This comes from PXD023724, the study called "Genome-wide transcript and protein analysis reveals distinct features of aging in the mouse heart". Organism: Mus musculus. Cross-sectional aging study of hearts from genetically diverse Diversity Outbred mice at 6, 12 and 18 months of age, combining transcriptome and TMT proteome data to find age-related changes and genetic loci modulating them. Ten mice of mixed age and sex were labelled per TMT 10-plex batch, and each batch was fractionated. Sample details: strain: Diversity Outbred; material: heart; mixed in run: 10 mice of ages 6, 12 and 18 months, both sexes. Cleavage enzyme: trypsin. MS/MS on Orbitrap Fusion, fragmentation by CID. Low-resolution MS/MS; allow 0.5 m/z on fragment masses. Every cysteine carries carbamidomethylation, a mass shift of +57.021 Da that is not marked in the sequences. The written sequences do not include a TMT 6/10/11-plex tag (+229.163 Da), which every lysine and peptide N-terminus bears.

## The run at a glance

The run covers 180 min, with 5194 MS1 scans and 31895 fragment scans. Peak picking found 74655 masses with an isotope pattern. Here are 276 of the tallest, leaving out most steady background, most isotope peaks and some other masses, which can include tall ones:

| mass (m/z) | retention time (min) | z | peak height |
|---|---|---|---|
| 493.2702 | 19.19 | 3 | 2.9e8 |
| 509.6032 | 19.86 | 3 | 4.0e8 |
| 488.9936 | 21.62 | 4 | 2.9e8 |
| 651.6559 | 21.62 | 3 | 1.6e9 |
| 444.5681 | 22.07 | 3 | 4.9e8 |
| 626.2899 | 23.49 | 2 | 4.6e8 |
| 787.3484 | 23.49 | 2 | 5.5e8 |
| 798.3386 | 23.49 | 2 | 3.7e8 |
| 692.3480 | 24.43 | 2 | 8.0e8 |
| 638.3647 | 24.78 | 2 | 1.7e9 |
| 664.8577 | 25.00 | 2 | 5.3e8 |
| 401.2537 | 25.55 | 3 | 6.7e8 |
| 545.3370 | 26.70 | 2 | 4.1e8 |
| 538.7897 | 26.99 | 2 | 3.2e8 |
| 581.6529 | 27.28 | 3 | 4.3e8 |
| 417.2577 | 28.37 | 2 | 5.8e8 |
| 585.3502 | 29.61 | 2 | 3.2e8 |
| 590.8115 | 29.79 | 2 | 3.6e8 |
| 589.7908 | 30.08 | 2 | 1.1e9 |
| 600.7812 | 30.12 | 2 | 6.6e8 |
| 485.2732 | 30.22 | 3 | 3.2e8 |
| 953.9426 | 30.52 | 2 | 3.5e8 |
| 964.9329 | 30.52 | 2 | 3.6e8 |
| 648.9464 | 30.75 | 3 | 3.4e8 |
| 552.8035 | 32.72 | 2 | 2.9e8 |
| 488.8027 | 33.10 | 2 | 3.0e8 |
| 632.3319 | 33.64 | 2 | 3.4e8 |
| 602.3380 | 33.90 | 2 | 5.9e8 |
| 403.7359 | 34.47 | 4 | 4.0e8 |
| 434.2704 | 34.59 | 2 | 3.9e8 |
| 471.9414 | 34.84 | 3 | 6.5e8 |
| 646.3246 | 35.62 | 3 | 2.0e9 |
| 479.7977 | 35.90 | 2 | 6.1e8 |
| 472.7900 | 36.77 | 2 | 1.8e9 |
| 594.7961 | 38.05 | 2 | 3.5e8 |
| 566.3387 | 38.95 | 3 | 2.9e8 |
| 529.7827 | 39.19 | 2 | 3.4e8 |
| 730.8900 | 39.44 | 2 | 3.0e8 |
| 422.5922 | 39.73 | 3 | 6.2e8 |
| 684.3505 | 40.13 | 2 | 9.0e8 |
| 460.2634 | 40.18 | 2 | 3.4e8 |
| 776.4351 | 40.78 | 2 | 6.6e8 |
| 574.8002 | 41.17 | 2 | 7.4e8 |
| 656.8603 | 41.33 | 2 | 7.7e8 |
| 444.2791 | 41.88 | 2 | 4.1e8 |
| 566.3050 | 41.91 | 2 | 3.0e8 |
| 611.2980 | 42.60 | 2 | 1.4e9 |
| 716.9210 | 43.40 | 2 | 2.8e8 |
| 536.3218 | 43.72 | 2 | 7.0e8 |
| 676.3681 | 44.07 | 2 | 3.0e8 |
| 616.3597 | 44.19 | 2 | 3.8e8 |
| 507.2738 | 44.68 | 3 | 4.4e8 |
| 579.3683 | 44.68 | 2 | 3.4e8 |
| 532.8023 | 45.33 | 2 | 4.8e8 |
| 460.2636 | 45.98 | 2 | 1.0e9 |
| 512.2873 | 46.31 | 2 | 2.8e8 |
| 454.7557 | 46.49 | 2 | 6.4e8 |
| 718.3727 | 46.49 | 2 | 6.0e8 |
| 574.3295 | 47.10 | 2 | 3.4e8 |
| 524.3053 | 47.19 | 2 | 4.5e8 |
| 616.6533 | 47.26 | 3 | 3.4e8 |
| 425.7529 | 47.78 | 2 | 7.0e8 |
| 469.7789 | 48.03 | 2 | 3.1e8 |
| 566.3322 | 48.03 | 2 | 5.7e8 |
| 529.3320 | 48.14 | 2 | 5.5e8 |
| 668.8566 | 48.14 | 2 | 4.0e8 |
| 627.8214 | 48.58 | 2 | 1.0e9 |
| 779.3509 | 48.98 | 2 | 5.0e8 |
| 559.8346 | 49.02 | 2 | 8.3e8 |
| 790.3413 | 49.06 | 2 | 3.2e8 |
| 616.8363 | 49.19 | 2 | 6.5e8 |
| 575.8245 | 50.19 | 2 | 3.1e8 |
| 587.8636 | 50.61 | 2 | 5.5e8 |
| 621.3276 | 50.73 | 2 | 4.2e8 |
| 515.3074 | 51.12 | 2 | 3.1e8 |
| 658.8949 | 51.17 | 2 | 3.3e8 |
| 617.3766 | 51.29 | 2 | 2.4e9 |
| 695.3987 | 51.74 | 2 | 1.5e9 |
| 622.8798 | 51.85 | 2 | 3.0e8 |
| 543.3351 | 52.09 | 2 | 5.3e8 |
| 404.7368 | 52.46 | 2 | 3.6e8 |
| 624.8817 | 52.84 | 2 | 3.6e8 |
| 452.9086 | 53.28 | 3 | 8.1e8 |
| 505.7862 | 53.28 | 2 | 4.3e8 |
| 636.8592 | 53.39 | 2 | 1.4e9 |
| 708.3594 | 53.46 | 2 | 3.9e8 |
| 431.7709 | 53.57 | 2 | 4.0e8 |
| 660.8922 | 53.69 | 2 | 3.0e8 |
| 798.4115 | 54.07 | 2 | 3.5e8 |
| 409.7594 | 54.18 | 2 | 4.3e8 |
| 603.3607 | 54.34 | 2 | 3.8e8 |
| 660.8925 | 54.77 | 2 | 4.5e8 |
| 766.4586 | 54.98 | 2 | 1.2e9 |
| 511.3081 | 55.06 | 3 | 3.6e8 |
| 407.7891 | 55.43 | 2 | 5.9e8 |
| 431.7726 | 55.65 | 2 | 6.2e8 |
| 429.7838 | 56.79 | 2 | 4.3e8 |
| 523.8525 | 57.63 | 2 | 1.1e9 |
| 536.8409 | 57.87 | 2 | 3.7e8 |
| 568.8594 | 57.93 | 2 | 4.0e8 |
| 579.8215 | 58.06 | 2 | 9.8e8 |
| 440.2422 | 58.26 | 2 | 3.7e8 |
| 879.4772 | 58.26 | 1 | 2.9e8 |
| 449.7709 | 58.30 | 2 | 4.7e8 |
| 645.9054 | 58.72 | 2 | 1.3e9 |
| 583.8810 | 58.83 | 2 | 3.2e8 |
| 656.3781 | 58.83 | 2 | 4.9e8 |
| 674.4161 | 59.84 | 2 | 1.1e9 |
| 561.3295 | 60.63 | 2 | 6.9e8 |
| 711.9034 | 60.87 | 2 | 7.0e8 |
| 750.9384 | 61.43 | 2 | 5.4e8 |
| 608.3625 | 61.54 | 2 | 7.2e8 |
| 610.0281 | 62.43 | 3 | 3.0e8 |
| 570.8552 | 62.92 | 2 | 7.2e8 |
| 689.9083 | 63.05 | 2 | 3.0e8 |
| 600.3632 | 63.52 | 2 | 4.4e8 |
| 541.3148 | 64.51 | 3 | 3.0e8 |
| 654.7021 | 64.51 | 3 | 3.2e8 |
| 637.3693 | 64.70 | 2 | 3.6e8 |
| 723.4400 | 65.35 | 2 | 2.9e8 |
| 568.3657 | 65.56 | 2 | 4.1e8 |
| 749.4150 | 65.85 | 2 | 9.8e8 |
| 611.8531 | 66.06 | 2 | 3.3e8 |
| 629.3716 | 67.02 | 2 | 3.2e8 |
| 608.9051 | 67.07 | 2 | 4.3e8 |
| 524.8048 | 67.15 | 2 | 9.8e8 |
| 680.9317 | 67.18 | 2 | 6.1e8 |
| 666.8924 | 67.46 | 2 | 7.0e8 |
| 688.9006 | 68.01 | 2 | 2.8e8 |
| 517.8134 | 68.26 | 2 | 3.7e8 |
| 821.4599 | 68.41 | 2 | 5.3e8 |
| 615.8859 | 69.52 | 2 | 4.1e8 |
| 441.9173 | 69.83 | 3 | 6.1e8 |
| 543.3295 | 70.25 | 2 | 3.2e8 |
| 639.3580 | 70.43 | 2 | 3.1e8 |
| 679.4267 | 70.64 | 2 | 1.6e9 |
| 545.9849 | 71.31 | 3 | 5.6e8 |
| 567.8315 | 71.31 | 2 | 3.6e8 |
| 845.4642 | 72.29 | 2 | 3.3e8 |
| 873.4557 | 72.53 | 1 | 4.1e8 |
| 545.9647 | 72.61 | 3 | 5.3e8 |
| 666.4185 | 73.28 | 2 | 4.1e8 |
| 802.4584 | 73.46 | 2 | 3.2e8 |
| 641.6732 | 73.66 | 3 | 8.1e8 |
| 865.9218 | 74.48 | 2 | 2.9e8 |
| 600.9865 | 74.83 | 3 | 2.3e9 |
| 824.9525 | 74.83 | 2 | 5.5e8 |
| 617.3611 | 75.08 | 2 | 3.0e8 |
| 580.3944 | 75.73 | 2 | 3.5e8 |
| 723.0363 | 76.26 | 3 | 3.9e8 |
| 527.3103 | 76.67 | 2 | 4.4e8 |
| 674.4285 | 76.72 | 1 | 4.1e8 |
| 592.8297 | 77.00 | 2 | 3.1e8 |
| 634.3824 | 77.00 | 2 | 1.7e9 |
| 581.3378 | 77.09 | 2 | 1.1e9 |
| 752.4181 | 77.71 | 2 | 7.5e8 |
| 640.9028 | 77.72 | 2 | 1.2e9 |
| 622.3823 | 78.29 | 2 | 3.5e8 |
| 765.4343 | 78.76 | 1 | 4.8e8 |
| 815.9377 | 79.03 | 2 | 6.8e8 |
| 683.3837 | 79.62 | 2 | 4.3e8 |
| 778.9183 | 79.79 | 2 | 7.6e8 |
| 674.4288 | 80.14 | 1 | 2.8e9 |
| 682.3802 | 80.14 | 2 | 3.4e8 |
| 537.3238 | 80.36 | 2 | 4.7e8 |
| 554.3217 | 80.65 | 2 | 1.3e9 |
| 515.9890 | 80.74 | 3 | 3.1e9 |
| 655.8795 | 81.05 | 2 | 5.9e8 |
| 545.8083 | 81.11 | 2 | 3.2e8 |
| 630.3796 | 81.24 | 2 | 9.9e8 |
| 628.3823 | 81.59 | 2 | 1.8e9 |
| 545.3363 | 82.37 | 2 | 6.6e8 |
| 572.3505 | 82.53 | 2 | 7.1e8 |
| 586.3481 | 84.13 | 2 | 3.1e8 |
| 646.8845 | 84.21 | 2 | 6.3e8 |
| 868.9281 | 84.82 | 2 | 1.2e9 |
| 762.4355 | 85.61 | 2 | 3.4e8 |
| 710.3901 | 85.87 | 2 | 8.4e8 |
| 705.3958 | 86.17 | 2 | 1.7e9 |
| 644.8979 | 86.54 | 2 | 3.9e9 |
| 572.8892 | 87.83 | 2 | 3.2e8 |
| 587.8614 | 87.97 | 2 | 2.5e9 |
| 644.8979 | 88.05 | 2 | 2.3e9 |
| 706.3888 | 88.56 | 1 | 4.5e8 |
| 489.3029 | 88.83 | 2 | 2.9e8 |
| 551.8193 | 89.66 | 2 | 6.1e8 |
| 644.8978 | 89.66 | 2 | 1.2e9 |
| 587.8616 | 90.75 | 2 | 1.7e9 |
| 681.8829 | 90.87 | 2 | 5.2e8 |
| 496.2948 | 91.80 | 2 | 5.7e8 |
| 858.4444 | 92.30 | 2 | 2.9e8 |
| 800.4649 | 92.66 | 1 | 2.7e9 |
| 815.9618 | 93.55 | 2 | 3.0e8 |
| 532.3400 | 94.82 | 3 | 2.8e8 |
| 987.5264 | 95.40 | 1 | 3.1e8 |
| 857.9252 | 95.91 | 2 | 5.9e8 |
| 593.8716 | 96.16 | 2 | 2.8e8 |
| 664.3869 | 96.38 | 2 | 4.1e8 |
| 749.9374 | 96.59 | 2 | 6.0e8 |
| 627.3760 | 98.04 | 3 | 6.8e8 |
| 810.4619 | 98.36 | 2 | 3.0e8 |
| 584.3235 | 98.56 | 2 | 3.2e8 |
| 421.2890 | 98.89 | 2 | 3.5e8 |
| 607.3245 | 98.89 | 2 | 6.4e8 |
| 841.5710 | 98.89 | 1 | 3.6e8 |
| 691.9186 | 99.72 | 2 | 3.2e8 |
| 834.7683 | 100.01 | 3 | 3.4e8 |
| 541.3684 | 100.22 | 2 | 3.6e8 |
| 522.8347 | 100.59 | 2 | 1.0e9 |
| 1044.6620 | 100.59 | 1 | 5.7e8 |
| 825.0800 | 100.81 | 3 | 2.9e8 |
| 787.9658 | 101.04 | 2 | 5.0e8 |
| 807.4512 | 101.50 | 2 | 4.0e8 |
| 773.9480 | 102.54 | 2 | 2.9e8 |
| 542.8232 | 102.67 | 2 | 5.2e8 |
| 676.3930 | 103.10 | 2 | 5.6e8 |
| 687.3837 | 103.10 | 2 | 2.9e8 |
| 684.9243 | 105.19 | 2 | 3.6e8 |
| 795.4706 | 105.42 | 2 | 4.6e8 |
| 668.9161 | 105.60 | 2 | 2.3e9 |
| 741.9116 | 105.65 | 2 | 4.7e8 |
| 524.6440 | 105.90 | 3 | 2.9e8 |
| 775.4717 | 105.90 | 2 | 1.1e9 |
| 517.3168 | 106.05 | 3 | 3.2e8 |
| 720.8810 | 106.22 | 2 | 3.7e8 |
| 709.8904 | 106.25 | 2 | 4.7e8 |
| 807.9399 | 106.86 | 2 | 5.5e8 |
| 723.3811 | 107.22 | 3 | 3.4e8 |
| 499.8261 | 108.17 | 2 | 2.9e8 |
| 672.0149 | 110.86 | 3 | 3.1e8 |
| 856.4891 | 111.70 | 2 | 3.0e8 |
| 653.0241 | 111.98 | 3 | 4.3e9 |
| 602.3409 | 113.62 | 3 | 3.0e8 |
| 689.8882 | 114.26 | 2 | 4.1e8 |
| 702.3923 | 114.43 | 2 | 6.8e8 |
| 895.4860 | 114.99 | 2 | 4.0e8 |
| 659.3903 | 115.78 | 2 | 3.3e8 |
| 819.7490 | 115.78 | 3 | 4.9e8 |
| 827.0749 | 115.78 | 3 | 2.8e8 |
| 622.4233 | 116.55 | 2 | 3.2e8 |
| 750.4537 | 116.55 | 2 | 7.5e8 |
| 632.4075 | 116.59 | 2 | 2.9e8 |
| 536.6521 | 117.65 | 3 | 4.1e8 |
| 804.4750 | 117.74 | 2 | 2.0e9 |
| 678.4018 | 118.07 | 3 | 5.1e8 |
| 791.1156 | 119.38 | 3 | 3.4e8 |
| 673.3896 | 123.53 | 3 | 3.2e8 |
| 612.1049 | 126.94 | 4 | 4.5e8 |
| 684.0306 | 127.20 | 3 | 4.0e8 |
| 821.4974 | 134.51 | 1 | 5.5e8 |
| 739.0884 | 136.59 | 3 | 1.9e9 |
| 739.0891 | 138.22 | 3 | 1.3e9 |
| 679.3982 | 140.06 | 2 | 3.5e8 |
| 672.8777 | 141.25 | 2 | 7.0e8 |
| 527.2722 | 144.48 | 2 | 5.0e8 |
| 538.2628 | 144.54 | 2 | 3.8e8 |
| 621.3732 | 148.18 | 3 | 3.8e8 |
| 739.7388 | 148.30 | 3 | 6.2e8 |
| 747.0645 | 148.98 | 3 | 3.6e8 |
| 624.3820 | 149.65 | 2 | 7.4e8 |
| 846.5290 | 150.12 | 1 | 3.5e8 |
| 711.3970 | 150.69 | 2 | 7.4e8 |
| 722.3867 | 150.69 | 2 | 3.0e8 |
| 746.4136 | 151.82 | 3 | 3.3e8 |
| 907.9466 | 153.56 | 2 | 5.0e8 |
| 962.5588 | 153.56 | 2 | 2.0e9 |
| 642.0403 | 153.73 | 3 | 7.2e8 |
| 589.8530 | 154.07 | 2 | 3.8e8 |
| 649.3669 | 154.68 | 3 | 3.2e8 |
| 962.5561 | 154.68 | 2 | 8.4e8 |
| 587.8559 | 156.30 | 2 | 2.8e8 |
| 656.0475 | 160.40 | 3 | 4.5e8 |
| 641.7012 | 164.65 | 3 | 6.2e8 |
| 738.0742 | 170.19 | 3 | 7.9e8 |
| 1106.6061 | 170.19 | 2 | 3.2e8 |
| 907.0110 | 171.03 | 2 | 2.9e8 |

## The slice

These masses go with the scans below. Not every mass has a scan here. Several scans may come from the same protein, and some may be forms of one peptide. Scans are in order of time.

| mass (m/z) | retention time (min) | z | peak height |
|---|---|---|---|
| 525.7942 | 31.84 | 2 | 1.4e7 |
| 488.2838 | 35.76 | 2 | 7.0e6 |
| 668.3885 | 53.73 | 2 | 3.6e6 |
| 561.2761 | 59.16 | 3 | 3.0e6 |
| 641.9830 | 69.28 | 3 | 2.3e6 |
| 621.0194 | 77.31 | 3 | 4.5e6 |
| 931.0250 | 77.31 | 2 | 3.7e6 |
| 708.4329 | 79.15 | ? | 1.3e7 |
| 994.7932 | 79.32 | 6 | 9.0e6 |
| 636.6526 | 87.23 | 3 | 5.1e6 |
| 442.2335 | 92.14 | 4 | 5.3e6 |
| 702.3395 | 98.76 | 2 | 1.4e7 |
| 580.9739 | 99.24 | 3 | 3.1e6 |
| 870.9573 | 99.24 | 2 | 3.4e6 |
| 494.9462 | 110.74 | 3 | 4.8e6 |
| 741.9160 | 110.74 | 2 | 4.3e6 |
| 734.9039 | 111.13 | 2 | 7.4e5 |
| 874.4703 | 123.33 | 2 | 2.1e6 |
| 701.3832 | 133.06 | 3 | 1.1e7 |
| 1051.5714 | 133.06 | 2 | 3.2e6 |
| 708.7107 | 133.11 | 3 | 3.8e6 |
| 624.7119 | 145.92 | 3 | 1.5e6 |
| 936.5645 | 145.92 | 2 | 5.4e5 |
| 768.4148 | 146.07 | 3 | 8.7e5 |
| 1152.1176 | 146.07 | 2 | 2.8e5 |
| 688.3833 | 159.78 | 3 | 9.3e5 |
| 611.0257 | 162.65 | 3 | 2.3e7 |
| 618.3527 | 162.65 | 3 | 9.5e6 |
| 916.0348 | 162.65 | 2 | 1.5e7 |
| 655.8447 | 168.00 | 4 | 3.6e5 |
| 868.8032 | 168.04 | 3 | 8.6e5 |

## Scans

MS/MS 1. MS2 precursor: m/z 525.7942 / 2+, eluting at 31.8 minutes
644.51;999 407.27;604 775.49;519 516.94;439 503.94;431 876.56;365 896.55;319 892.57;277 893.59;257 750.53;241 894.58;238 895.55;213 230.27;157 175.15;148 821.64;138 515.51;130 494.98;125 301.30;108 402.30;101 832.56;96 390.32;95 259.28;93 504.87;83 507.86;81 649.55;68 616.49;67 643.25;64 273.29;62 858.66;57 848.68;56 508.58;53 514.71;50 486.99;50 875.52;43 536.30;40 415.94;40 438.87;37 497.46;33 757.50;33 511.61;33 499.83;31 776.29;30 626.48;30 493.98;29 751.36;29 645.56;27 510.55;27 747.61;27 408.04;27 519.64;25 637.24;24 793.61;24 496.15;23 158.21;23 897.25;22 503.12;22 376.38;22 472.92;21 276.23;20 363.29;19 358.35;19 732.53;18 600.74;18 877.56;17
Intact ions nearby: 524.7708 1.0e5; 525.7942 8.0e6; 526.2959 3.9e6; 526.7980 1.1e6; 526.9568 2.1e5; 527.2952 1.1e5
Sequences that fit:
* ATIEMTR | 0.99
Fragment assignments:
y1-NH3 158.21
y1 175.15
y2-NH3 259.28
a1 273.29
y2 276.23
b1 301.30
y3-NH3 390.32
b2 402.30
y3 407.27
b3-H2O 497.46
b3 515.51
p-H2O²⁺ 516.94
y4 536.30
a4 616.49
b4-H2O 626.48
b4 644.51
b4 13C 645.56
y5 649.55
y6-H2O 732.53
y6 750.53
y6 13C 751.36
b5-H2O 757.50
b5 775.49
b6 876.56
b6 13C 877.56

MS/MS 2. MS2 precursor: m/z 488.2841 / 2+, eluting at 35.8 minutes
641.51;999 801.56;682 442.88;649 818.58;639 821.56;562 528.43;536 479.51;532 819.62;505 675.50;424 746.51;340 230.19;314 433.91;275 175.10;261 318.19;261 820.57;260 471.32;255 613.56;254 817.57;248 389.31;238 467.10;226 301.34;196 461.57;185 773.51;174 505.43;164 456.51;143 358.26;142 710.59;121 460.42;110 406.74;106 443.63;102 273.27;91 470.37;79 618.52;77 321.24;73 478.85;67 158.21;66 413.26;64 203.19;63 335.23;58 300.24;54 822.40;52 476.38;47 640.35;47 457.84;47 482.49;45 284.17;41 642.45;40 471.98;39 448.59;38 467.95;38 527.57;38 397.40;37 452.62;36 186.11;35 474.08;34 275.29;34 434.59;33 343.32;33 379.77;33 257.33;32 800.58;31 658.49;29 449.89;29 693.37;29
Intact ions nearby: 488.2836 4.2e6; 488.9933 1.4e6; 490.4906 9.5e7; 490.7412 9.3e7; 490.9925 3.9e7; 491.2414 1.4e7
Sequences that fit:
* AGLGLCR | 0.99
Fragment assignments:
y1-NH3 158.21
y1 175.10
a1 273.27
b1 301.34
y2-NH3 318.19
y2 335.23
b2 358.26
b3 471.32
p-H2O²⁺ 479.51
y4 505.43
b4 528.43
a5 613.56
y5 618.52
b5 641.51
b5 13C 642.45
y6-NH3 658.49
y6 675.50
a6 773.51
b6 801.56

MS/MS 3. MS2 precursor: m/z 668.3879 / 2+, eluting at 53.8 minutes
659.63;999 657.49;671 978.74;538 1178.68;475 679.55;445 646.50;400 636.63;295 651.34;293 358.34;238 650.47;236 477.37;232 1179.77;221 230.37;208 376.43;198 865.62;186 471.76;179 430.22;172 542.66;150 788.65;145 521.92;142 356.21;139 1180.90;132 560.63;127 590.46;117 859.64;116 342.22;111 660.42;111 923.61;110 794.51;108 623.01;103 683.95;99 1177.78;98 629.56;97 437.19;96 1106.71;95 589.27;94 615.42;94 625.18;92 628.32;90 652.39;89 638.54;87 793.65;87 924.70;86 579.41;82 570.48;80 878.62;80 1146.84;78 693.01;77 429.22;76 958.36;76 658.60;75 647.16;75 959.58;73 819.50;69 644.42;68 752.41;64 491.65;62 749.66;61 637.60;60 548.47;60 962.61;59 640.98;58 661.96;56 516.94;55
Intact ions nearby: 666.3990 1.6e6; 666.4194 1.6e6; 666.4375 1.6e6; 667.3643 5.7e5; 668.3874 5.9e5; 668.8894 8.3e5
Sequences that fit:
* QLADMATK | 0.99
Fragment assignments:
b1 358.34
y1 376.43
y2 477.37
y3 548.47
a4 629.56
b4 657.49
b4 13C 658.60
p-H2O²⁺ 659.63
y4 679.55
b5 788.65
y5 794.51
b6 859.64
y6 865.62
y7 978.74

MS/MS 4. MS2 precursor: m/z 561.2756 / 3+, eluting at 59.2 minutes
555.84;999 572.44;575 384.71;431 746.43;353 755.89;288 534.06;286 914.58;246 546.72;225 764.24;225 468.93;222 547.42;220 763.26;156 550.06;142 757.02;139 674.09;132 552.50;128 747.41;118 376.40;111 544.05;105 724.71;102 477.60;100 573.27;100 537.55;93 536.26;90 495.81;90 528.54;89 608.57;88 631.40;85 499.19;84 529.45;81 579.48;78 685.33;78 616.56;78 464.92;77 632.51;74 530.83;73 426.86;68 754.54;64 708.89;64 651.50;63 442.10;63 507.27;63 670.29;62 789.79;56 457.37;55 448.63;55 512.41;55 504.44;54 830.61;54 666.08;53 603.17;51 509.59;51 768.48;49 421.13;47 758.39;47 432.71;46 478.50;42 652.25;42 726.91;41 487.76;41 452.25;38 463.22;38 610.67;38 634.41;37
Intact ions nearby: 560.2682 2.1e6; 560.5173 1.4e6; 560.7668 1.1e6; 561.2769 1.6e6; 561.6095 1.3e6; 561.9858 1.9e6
Sequences that fit: unassigned

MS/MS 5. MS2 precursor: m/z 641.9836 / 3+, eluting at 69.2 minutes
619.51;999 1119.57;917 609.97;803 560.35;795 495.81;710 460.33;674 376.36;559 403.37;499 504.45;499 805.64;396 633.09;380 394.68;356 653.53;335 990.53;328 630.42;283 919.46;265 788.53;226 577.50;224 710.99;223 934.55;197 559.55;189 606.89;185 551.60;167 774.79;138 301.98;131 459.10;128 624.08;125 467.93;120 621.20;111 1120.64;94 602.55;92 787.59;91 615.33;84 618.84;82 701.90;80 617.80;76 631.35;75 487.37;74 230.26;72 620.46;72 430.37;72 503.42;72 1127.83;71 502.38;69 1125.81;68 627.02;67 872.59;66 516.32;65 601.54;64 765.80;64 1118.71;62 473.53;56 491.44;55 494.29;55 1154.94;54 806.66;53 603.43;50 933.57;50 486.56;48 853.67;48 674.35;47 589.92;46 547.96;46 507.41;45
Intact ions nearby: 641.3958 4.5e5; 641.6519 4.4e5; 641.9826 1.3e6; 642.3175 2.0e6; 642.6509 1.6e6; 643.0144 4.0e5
Sequences that fit:
* EM[+15.9949]APNMAEWDQK | 0.98
Fragment assignments:
y1 376.36
y4²⁺ 403.37
b6²⁺ 460.33
y5²⁺ 467.93
b7²⁺ 495.81
y6²⁺ 503.42
y2 504.45
b8-H2O²⁺ 551.60
b8²⁺ 560.35
b3 577.50
y3-H2O 601.54
y3 619.51
y3 13C 620.46
b9²⁺ 653.53
b10²⁺ 710.99
b11²⁺ or y11-H2O²⁺ 774.79
y4-H2O 787.59
b5 or y4-NH3 788.53
y4 805.64
y4 13C 806.66
b6 919.46
y5 934.55
b7 990.53
b8 1119.57
b8 13C 1120.64

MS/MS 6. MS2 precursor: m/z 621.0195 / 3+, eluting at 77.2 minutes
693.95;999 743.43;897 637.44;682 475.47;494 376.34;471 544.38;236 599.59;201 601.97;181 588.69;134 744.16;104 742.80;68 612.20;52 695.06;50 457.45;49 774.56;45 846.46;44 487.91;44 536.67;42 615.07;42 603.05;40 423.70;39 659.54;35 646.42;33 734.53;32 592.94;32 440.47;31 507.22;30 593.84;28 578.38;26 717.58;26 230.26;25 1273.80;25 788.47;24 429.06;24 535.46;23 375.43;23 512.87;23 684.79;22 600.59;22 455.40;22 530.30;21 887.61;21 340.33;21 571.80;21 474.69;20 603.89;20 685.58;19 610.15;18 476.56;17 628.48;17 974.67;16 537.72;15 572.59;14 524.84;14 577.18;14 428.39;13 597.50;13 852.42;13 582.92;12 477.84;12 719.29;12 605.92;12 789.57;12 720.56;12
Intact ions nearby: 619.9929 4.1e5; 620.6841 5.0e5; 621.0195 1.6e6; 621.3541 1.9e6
Sequences that fit:
* SSGGQAEQLDALVK | 0.99
Fragment assignments:
y1 376.34
b7²⁺ 423.70
y2-H2O 457.45
y2 475.47
y2 13C 476.56
b8²⁺ 487.91
b9-H2O²⁺ 535.46
b9²⁺ 544.38
y3 588.69
b10-H2O²⁺ 592.94
y9-H2O²⁺ 599.59
b10²⁺ 601.97
b11²⁺ 637.44
b5 646.42
y4 659.54
b12²⁺ 693.95
b6 717.58
b13-H2O²⁺ 734.53
b13²⁺ 743.43
y5 774.56
b7 846.46
y6 887.61
b11 1273.80

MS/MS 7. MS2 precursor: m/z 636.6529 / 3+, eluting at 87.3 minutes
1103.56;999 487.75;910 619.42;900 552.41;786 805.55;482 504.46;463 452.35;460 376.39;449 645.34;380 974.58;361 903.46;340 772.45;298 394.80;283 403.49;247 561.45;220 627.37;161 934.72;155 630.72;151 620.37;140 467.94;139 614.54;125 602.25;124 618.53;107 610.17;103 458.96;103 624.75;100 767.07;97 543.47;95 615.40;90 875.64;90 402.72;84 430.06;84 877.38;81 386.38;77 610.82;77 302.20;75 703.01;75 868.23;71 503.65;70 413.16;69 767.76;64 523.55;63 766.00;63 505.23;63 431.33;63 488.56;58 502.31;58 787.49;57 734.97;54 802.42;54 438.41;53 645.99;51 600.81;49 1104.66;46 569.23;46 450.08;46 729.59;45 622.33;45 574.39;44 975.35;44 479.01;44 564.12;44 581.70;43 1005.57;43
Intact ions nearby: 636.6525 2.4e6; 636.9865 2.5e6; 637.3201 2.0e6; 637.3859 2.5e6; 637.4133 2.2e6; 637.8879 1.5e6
Against scan 5, this peptide measures about 15.99 Da lighter. The peaks in common include that scan's y1, y2, y3, y4, y4²⁺, y5 and y5²⁺. Shifted by that mass, divided by the ion's charge: scan 5's b3 to 561.45, b6 to 903.46, b6²⁺ to 452.35, b7 to 974.58, b7²⁺ to 487.75.
Sequences that fit:
* EMAPNMAEWDQK | 0.99
Fragment assignments:
y1 376.39
y4²⁺ 403.49
b6²⁺ 452.35
y5²⁺ 467.94
b7²⁺ 487.75
y2 504.46
b8-H2O²⁺ or b3-H2O 543.47
b8²⁺ 552.41
b3 561.45
y3 619.42
y3 13C 620.37
p-H2O³⁺ 630.72
b9²⁺ 645.34
b10²⁺ 703.01
b11²⁺ 767.07
b5 772.45
y4-H2O 787.49
y4 805.55
b6 903.46
y5 934.72
b7 974.58
y6 1005.57
b8 1103.56
b8 13C 1104.66

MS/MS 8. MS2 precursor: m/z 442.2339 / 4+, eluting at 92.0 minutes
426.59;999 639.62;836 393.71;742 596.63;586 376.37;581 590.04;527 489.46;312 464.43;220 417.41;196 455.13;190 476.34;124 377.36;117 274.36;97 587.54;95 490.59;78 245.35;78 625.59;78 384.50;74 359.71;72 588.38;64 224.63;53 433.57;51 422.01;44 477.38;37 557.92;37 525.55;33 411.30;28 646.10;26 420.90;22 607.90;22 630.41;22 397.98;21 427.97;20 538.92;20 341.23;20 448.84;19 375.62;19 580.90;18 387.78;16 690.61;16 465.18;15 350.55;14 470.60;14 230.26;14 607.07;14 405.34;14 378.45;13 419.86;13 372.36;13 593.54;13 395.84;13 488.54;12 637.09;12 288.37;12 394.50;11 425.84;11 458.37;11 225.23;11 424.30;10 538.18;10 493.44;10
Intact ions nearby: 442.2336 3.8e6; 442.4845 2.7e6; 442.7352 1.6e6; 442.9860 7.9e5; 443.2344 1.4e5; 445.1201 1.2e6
Sequences that fit: unknown

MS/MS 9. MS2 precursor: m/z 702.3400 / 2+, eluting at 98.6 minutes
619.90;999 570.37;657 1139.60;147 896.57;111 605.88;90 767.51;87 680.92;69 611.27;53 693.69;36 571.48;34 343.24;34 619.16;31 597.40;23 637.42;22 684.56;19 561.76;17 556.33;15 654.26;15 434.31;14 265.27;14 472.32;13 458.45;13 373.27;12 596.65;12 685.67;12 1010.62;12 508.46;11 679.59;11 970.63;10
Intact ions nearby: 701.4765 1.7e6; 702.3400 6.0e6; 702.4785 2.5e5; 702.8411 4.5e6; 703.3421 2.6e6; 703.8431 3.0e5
Sequences that fit:
* GM[+15.9949]YGIENEVF | 0.99
Fragment assignments:
y2 265.27
b2 434.31
b3 597.40
y5 637.42
p-H2O²⁺ 693.69
b5 767.51
b6 896.57
b7 1010.62
b8 1139.60

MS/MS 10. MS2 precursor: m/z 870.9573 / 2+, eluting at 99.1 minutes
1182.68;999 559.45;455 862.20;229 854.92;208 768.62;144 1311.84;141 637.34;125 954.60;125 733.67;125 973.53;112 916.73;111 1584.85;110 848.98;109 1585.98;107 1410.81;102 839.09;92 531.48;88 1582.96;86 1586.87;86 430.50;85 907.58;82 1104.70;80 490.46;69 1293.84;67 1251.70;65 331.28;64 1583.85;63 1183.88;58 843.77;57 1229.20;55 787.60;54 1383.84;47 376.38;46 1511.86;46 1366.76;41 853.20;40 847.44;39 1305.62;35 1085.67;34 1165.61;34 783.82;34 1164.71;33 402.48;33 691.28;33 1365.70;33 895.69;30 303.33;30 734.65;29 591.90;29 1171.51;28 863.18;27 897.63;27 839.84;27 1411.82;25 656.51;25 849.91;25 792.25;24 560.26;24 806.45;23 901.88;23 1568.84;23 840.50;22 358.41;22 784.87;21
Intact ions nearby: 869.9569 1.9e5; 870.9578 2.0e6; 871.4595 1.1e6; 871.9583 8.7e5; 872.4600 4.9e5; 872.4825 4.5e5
Sequences that fit:
* TVEPMGEMFNK | 0.99
Fragment assignments:
a1 303.33
b1 331.28
y1-H2O 358.41
y1 376.38
a2 402.48
b2 430.50
y2 490.46
a3 531.48
b3 559.45
b3 13C 560.26
y8²⁺ 591.90
y3 637.34
b4 656.51
y4 768.62
b5 787.60
p-H2O²⁺ 862.20
y5 897.63
y6 954.60
b7 973.53
y7 1085.67
b8 1104.70
y8-H2O 1164.71
y8-NH3 1165.61
y8 1182.68
y8 13C 1183.88
b9 1251.70
y9-H2O 1293.84
y9 1311.84
b10 1365.70
y10 1410.81
y10 13C 1411.82

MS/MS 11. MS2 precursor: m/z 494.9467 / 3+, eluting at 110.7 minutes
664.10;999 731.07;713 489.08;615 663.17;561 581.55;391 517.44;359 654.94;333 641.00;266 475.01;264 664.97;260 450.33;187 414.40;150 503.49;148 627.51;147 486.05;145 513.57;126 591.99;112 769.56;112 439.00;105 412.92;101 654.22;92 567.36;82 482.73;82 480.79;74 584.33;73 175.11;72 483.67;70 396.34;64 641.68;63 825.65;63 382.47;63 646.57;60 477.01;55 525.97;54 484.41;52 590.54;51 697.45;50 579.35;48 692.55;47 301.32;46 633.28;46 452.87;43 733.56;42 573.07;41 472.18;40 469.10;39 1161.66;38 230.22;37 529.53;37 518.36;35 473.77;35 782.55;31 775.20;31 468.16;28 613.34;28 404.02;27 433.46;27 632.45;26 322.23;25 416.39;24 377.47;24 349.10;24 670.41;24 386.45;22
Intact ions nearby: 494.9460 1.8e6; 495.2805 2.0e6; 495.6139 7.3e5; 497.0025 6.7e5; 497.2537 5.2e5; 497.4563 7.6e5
Sequences that fit:
* ALVQQLEQFR and a sodium ion in place of a proton (+21.982 Da), position not fixed by the fragments | 0.90
Fragment assignments:
y1 175.11
b1 301.32
y2 322.23
a2 386.45
b2-H2O 396.34
y6-H2O²⁺ 412.92
b2 414.40
y3 450.33
y7²⁺ 486.05
p-H2O³⁺ 489.08
b3 513.57
b7²⁺ 517.44
b8²⁺ 581.55
y4-NH3 584.33
y9²⁺ 591.99
b9²⁺ 654.94
b5 769.56
b8 1161.66

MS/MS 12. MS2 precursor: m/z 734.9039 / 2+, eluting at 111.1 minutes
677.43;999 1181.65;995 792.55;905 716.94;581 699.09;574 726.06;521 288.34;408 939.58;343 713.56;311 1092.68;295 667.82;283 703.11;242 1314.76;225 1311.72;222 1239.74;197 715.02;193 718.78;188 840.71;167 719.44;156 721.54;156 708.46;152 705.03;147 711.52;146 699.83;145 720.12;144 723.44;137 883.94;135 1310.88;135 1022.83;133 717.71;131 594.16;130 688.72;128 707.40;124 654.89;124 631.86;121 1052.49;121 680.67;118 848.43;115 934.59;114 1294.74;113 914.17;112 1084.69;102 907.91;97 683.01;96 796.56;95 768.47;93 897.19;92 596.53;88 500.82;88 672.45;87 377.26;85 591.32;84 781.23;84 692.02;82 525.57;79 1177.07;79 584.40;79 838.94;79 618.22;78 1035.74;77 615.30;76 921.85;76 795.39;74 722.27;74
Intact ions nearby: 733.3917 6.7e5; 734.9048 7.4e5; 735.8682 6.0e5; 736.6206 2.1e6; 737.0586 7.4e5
Sequences that fit:
* FGQDYVLELR | 0.99
Fragment assignments:
y2 288.34
b1 377.26
b4 677.43
p-H2O²⁺ 726.06
y6 792.55
b6 939.58
y9 1092.68
b8 1181.65
b9 1294.74

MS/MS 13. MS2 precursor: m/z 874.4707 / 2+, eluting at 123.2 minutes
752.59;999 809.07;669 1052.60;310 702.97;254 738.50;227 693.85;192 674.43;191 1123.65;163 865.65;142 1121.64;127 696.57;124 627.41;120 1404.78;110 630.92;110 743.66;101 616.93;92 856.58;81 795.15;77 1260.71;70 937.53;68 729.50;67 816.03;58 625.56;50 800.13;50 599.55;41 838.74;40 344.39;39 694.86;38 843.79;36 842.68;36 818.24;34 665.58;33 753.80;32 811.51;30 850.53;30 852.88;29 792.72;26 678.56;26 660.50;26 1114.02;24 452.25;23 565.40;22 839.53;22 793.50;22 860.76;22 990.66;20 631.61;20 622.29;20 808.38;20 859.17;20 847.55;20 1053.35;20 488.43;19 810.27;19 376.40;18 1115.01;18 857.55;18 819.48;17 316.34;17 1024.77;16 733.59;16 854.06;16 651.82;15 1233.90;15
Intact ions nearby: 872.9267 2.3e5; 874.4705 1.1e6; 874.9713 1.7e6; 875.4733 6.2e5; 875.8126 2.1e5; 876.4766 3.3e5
Sequences that fit:
* NPWPNVDAHSGVLL | 0.99
Fragment assignments:
y5 488.43
a3 599.55
y6 625.56
b3 627.41
b9²⁺ 630.92
b10²⁺ 674.43
y7-H2O 678.56
y13-H2O²⁺ or b11-H2O²⁺ 693.85
y7 or a4 696.57
y13²⁺ or b11²⁺ 702.97
b12-H2O²⁺ 743.66
b12²⁺ 752.59
b13²⁺ 809.07
y8 811.51
p-H2O²⁺ 865.65
b6 937.53
b7 1052.60
y11 1121.64
b8 1123.65
b9 1260.71
y13 or b11 1404.78

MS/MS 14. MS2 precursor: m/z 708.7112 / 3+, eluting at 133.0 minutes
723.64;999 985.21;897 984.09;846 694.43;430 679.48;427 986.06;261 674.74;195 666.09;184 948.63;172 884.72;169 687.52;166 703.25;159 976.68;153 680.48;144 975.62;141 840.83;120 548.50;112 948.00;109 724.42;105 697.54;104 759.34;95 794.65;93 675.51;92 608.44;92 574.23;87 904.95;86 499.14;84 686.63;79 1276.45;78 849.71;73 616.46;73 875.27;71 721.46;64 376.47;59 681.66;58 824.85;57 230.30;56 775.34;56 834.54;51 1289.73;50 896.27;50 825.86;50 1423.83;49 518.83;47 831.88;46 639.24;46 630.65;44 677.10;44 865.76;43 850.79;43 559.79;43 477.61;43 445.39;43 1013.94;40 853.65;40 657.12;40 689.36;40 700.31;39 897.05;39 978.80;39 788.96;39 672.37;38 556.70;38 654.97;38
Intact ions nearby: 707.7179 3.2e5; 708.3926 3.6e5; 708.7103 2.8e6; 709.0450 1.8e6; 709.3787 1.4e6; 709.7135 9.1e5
Sequences that fit: unknown

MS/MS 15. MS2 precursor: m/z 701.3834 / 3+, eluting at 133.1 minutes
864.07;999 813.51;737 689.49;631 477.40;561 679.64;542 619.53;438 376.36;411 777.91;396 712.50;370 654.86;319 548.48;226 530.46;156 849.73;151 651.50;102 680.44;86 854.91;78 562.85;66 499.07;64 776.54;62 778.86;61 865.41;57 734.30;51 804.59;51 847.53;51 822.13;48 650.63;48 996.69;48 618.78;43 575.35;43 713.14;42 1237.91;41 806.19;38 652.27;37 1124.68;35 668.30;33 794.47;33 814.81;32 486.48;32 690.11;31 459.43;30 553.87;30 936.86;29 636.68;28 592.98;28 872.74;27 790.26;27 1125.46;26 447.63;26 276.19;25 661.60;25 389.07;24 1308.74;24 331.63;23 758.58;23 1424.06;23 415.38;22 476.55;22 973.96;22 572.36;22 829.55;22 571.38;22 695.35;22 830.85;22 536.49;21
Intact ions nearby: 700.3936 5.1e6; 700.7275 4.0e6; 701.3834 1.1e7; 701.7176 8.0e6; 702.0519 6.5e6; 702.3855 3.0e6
Relative to scan 3, the neutral mass is about 766.37 Da heavier. Recurring here: scan 3's y1, y2, y3, y4, y5 and y6. Shifted by that mass: that scan's b1 to 1124.68 (b7 here).
Sequences that fit:
* SQYLQFQLADMATK | 0.99
Fragment assignments:
y1 376.36
y2-H2O 459.43
y2 477.40
y3-H2O 530.46
y3 548.48
b7²⁺ 562.85
b8²⁺ 619.53
b9²⁺ 654.86
y4 679.64
b10²⁺ 712.50
y5-H2O 776.54
b11²⁺ 777.91
y5 794.47
b12²⁺ 813.51
y12²⁺ 829.55
y6-H2O 847.53
b5 849.73
b13²⁺ 864.07
y6 865.41
b6 996.69
b7 1124.68
b8 1237.91
b9 1308.74

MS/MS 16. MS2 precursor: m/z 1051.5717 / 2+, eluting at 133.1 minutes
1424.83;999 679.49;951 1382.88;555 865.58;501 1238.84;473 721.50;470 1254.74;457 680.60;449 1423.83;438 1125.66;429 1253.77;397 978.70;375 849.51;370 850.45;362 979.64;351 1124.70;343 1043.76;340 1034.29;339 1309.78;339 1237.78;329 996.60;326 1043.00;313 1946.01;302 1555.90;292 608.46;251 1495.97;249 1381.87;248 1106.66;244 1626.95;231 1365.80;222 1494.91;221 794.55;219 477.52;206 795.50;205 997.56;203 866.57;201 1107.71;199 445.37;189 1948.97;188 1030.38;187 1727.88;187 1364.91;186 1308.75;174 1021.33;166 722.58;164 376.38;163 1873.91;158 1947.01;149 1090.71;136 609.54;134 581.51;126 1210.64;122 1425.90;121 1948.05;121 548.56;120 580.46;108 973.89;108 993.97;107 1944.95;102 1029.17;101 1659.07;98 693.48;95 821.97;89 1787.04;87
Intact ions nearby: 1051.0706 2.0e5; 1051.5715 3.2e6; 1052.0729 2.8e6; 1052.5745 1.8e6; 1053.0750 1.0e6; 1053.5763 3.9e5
The same neutral mass as scan 15, in a different charge state and at about the same time. Shared peaks include scan 15's b8, b9, y1, y2, y3, y4, y5 and y6.
Sequences that fit:
* SQYLQFQLADMATK | 0.99
Fragment assignments:
y1 376.38
b2 445.37
y2 477.52
y3 548.56
a3 580.46
b3 608.46
b3 13C 609.54
y4 679.49
y4 13C 680.60
a4 693.48
b4 721.50
b4 13C 722.58
y5 794.55
b5 849.51
y6 865.58
y6 13C 866.57
y7 978.70
b6 996.60
b6 13C 997.56
p-H2O²⁺ 1043.00
y8 1106.66
y8 13C 1107.71
b7 1124.70
b8 1237.78
y9 1253.77
b9 1308.75
y10 1381.87
b10 1423.83
y11 1494.91
y11 13C 1495.97

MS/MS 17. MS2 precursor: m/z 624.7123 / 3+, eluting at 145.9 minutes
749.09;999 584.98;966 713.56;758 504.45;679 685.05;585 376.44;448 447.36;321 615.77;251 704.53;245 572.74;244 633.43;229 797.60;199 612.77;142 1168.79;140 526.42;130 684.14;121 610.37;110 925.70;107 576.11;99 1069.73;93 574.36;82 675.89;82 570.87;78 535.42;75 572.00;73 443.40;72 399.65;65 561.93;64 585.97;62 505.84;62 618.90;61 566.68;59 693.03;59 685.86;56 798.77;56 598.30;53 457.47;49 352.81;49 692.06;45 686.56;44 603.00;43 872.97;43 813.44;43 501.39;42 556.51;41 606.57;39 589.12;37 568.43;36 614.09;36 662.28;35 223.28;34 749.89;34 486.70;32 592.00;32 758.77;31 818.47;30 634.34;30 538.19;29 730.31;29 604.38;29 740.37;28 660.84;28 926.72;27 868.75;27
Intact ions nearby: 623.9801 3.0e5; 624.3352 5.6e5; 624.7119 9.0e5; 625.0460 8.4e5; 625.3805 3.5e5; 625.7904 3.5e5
Sequences that fit:
* VLELIQSGVAEGAK | 0.99
Fragment assignments:
y5²⁺ 352.81
y1 376.44
y2 447.36
y3 504.45
b8-H2O²⁺ 526.42
b8²⁺ 535.42
b9-H2O²⁺ 576.11
b9²⁺ 584.98
y4 633.43
y4 13C 634.34
b11-H2O²⁺ 675.89
b11²⁺ 685.05
y5-H2O 686.56
y5 704.53
b12²⁺ 713.56
b13²⁺ 749.09
b5 797.60
b5 13C 798.77
b6 925.70
b6 13C 926.72
b8 1069.73
b9 1168.79

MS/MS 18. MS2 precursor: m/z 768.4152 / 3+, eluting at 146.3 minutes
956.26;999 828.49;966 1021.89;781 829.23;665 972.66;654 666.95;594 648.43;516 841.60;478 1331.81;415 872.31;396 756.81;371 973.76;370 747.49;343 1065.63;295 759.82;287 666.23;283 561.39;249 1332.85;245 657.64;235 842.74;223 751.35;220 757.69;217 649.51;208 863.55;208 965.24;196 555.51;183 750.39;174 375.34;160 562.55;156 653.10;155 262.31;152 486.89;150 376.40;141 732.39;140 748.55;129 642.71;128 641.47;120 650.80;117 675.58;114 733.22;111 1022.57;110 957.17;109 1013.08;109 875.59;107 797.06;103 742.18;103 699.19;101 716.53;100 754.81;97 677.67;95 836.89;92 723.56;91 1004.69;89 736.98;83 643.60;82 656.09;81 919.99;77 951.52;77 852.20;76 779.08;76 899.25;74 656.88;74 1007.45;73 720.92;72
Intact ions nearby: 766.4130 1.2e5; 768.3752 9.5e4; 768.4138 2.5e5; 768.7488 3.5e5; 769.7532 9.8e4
Sequences that fit:
* LLVTGQMPTEEQVSWLSR | 0.99
Fragment assignments:
y2 262.31
y3 375.34
b3 555.51
y4 561.39
b10-H2O²⁺ 641.47
y5 648.43
y5 13C 649.51
y6 747.49
y6 13C 748.55
b12²⁺ 779.08
b13²⁺ 828.49
b6 841.60
b6 13C 842.74
b14²⁺ 872.31
y7 875.59
b15-H2O²⁺ 956.26
b15²⁺ 965.24
b7 972.66
b7 13C 973.76
y8 1004.69
b16²⁺ 1021.89
y11 1331.81
y11 13C 1332.85

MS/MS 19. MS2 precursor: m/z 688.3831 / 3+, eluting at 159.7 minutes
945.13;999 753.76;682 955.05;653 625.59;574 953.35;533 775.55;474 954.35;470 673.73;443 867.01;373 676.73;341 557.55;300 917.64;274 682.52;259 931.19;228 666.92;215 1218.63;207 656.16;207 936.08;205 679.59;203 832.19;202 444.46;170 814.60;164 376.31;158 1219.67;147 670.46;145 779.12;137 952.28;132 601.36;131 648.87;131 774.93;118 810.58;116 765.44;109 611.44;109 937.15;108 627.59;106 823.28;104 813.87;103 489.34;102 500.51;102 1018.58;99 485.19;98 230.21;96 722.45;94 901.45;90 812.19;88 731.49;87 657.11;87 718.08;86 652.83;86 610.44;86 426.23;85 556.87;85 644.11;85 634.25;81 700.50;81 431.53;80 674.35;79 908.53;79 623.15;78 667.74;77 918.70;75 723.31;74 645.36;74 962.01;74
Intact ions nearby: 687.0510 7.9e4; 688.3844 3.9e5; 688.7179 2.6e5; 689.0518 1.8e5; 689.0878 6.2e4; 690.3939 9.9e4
Sequences that fit:
* TLLPVPTFENVSIPER, carrying a sodium ion in place of a proton (+21.982 Da) at an undetermined site | 0.90
Fragment assignments:
b2 444.46
y9²⁺ 556.87
b3 557.55
y5 601.36
b9²⁺ 625.59
y11²⁺ 656.16
b10-H2O²⁺ 673.73
y6 700.50
b5 or y13²⁺ 753.76
b12²⁺ 775.55
y14²⁺ 810.58
y7 814.60
b13-H2O²⁺ 823.28
b13²⁺ 832.19
y15²⁺ 867.01
b15²⁺ 945.13

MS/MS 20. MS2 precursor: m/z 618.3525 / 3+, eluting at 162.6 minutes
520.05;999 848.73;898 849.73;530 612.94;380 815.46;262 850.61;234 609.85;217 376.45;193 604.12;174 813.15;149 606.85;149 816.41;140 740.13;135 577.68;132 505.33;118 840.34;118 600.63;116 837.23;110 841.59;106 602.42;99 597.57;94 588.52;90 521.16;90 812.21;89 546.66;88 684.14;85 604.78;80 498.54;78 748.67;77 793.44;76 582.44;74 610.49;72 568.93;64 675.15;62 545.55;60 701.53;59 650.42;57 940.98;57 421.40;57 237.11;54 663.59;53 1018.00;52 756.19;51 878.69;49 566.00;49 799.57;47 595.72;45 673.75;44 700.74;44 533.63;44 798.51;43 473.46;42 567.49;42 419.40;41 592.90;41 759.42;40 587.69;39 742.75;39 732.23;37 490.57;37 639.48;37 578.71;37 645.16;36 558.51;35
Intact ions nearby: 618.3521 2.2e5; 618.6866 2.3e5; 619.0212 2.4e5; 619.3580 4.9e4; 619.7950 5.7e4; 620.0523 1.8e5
Sequences that fit: no peptide assigned

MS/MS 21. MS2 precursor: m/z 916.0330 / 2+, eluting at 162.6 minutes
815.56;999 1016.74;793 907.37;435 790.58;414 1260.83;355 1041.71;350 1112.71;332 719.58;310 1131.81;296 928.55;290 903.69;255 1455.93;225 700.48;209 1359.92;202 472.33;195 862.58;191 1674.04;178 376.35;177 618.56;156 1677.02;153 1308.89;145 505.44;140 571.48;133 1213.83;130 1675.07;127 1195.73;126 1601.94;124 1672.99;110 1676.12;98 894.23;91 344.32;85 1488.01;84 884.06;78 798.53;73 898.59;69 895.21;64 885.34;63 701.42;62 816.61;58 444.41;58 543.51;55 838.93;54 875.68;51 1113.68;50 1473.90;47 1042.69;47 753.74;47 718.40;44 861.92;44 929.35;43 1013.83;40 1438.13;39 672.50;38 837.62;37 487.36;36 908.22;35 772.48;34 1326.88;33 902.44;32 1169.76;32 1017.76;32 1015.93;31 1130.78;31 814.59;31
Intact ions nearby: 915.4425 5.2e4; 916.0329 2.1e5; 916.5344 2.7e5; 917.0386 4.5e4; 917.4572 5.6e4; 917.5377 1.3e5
Sequences that fit:
* NQVEDLLATLEK | 0.99
Fragment assignments:
b1 344.32
y1 376.35
a2 444.41
b2 472.33
y2-H2O 487.36
y2 505.44
a3 543.51
b3 571.48
y3 618.56
a4 672.50
b4 700.48
b4 13C 701.42
y4 719.58
y5 790.58
b5-NH3 798.53
b5 815.56
b5 13C 816.61
y6 903.69
p-H2O²⁺ 907.37
b6 928.55
b6 13C 929.35
y7 1016.74
y7 13C 1017.76
b7 1041.71
b7 13C 1042.69
b8 1112.71
b8 13C 1113.68
y8 1131.81
b9-H2O 1195.73
b9 1213.83
y9 1260.83
b10-H2O 1308.89
b10 1326.88
y10 1359.92
b11 1455.93
y11 1488.01

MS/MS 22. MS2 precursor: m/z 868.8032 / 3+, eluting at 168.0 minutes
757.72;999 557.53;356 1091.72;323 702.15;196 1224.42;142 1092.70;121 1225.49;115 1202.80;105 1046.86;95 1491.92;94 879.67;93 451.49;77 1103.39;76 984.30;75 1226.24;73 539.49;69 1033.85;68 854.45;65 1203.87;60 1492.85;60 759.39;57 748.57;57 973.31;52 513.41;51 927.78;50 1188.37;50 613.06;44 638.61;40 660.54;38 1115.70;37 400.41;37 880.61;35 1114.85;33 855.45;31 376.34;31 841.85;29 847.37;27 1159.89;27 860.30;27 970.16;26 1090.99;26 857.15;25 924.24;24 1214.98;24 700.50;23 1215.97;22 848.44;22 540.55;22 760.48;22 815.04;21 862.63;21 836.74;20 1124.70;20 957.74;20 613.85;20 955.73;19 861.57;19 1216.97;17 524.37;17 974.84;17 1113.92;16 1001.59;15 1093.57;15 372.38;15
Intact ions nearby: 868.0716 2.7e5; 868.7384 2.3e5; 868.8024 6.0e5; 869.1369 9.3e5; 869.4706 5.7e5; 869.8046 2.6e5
Sequences that fit:
* GLLFVTNIDSSDPDQLVYK with a sodium ion in place of a proton (+21.982 Da) (unlocalised) | 0.90
Fragment assignments:
a2 372.38
y1 376.34
b2 400.41
b3 513.41
y2 539.49
y2 13C 540.55
y7²⁺ 557.53
y3 638.61
b4 660.54
y10²⁺ 702.15
y11²⁺ 759.39
y5-NH3 862.63
y5 879.67
y5 13C 880.61
b15²⁺ 927.78
b7-NH3 957.74
y15²⁺ 973.31
b16²⁺ 984.30
b17²⁺ 1033.85
y16²⁺ 1046.86
y17²⁺ 1103.39
y18²⁺ 1159.89
b9 1202.80
b9 13C 1203.87
b12 1491.92
b12 13C 1492.85

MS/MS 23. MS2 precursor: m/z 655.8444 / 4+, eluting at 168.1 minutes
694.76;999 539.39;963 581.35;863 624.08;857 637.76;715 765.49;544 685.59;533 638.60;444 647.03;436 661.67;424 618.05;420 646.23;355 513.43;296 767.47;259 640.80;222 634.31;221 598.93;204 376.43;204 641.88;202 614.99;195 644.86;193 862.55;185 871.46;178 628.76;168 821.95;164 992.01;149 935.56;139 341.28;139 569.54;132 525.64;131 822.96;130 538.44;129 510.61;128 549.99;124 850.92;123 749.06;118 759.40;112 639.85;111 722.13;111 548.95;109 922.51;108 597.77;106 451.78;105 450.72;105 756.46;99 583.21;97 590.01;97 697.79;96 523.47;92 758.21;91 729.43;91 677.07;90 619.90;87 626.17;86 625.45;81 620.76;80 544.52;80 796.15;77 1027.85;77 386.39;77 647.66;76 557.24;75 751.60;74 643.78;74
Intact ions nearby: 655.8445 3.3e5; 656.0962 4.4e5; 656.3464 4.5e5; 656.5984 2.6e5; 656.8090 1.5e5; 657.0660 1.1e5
Sequences that fit:
* GLLFVTNIDSSDPDQLVYK with a calcium ion in place of two protons (+37.947 Da); the site is not settled | 0.40
Fragment assignments:
y1 376.43
b3 513.43
y2 539.39
b8²⁺ 544.52
y9²⁺ 647.66
y4 751.60
b12²⁺ 765.49
y11²⁺ 767.47
b14-H2O²⁺ or y5-NH3 862.55
b14²⁺ 871.46
b15²⁺ 935.56
b16²⁺ 992.01

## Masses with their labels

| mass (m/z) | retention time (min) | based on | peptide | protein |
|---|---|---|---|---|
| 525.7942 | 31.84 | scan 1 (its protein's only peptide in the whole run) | ATIEMTR | Oxa1l (rests on one peptide) |
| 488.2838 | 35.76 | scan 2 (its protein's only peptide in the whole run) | AGLGLCR | Epm2aip1 (rests on one peptide) |
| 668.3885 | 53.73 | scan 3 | QLADMATK | Acad8 |
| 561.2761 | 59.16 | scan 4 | unknown | - |
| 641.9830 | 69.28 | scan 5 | EM[+15.9949]APNMAEWDQK | Acad8 |
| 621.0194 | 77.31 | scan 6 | SSGGQAEQLDALVK | Glrx5 |
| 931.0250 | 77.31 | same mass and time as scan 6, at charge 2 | SSGGQAEQLDALVK | Glrx5 |
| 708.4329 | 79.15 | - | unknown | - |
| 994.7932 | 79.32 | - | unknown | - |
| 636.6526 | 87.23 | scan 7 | EMAPNMAEWDQK | Acad8 |
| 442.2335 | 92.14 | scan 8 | unknown | - |
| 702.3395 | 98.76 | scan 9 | GM[+15.9949]YGIENEVF | Ldhb |
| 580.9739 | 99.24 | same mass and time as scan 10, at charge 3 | TVEPMGEMFNK | Apoa4 |
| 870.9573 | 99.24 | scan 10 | TVEPMGEMFNK | Apoa4 |
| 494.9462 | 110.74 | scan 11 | ALVQQLEQFR with a sodium ion in place of a proton (+21.982 Da); the site is not settled | Apoa4 |
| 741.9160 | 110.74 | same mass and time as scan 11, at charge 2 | ALVQQLEQFR with a sodium ion in place of a proton (+21.982 Da); the site is not settled | Apoa4 |
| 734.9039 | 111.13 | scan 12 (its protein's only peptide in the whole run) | FGQDYVLELR | Abca6 (rests on one peptide) |
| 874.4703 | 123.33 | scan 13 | NPWPNVDAHSGVLL | Cs |
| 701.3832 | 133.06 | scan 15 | SQYLQFQLADMATK | Acad8 |
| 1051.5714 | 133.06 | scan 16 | SQYLQFQLADMATK | Acad8 |
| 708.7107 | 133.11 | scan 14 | unknown | - |
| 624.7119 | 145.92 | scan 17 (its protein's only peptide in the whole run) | VLELIQSGVAEGAK | Aldh1a2 (rests on one peptide) |
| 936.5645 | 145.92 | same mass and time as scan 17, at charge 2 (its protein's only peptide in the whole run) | VLELIQSGVAEGAK | Aldh1a2 (rests on one peptide) |
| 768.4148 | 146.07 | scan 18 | LLVTGQMPTEEQVSWLSR | Cs |
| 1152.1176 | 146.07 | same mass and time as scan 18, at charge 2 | LLVTGQMPTEEQVSWLSR | Cs |
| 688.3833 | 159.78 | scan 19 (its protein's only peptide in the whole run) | TLLPVPTFENVSIPER and a sodium ion in place of a proton (+21.982 Da), position not fixed by the fragments | Mrpl16 (rests on one peptide) |
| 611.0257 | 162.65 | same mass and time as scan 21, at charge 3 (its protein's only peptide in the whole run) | NQVEDLLATLEK | Ncstn (rests on one peptide) |
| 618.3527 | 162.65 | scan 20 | unknown | - |
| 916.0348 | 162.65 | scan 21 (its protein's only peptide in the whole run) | NQVEDLLATLEK | Ncstn (rests on one peptide) |
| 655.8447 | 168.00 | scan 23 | GLLFVTNIDSSDPDQLVYK plus a calcium ion in place of two protons (+37.947 Da), site not determined (only a guess) | Itga7, if the peptide is right |
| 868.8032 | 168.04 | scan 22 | GLLFVTNIDSSDPDQLVYK with a sodium ion in place of a proton (+21.982 Da); the site is not settled | Itga7 |

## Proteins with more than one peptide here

- Scans 3, 5, 7, 15 and 16: 3 peptides of Isobutyryl-CoA dehydrogenase, mitochondrial (Acad8, Q9D7B6). These scans cover residues 57-68 and 310-323 of its 413 residues.
- Scans 10 and 11: 2 peptides of Apolipoprotein A-IV (Apoa4, P06728). These scans cover residues 306-326 of its 395 residues.
- Scans 13 and 18: 2 peptides of Citrate synthase, mitochondrial (Cs, Q9CZU6). These scans cover residues 122-139 and 396-409 of its 464 residues.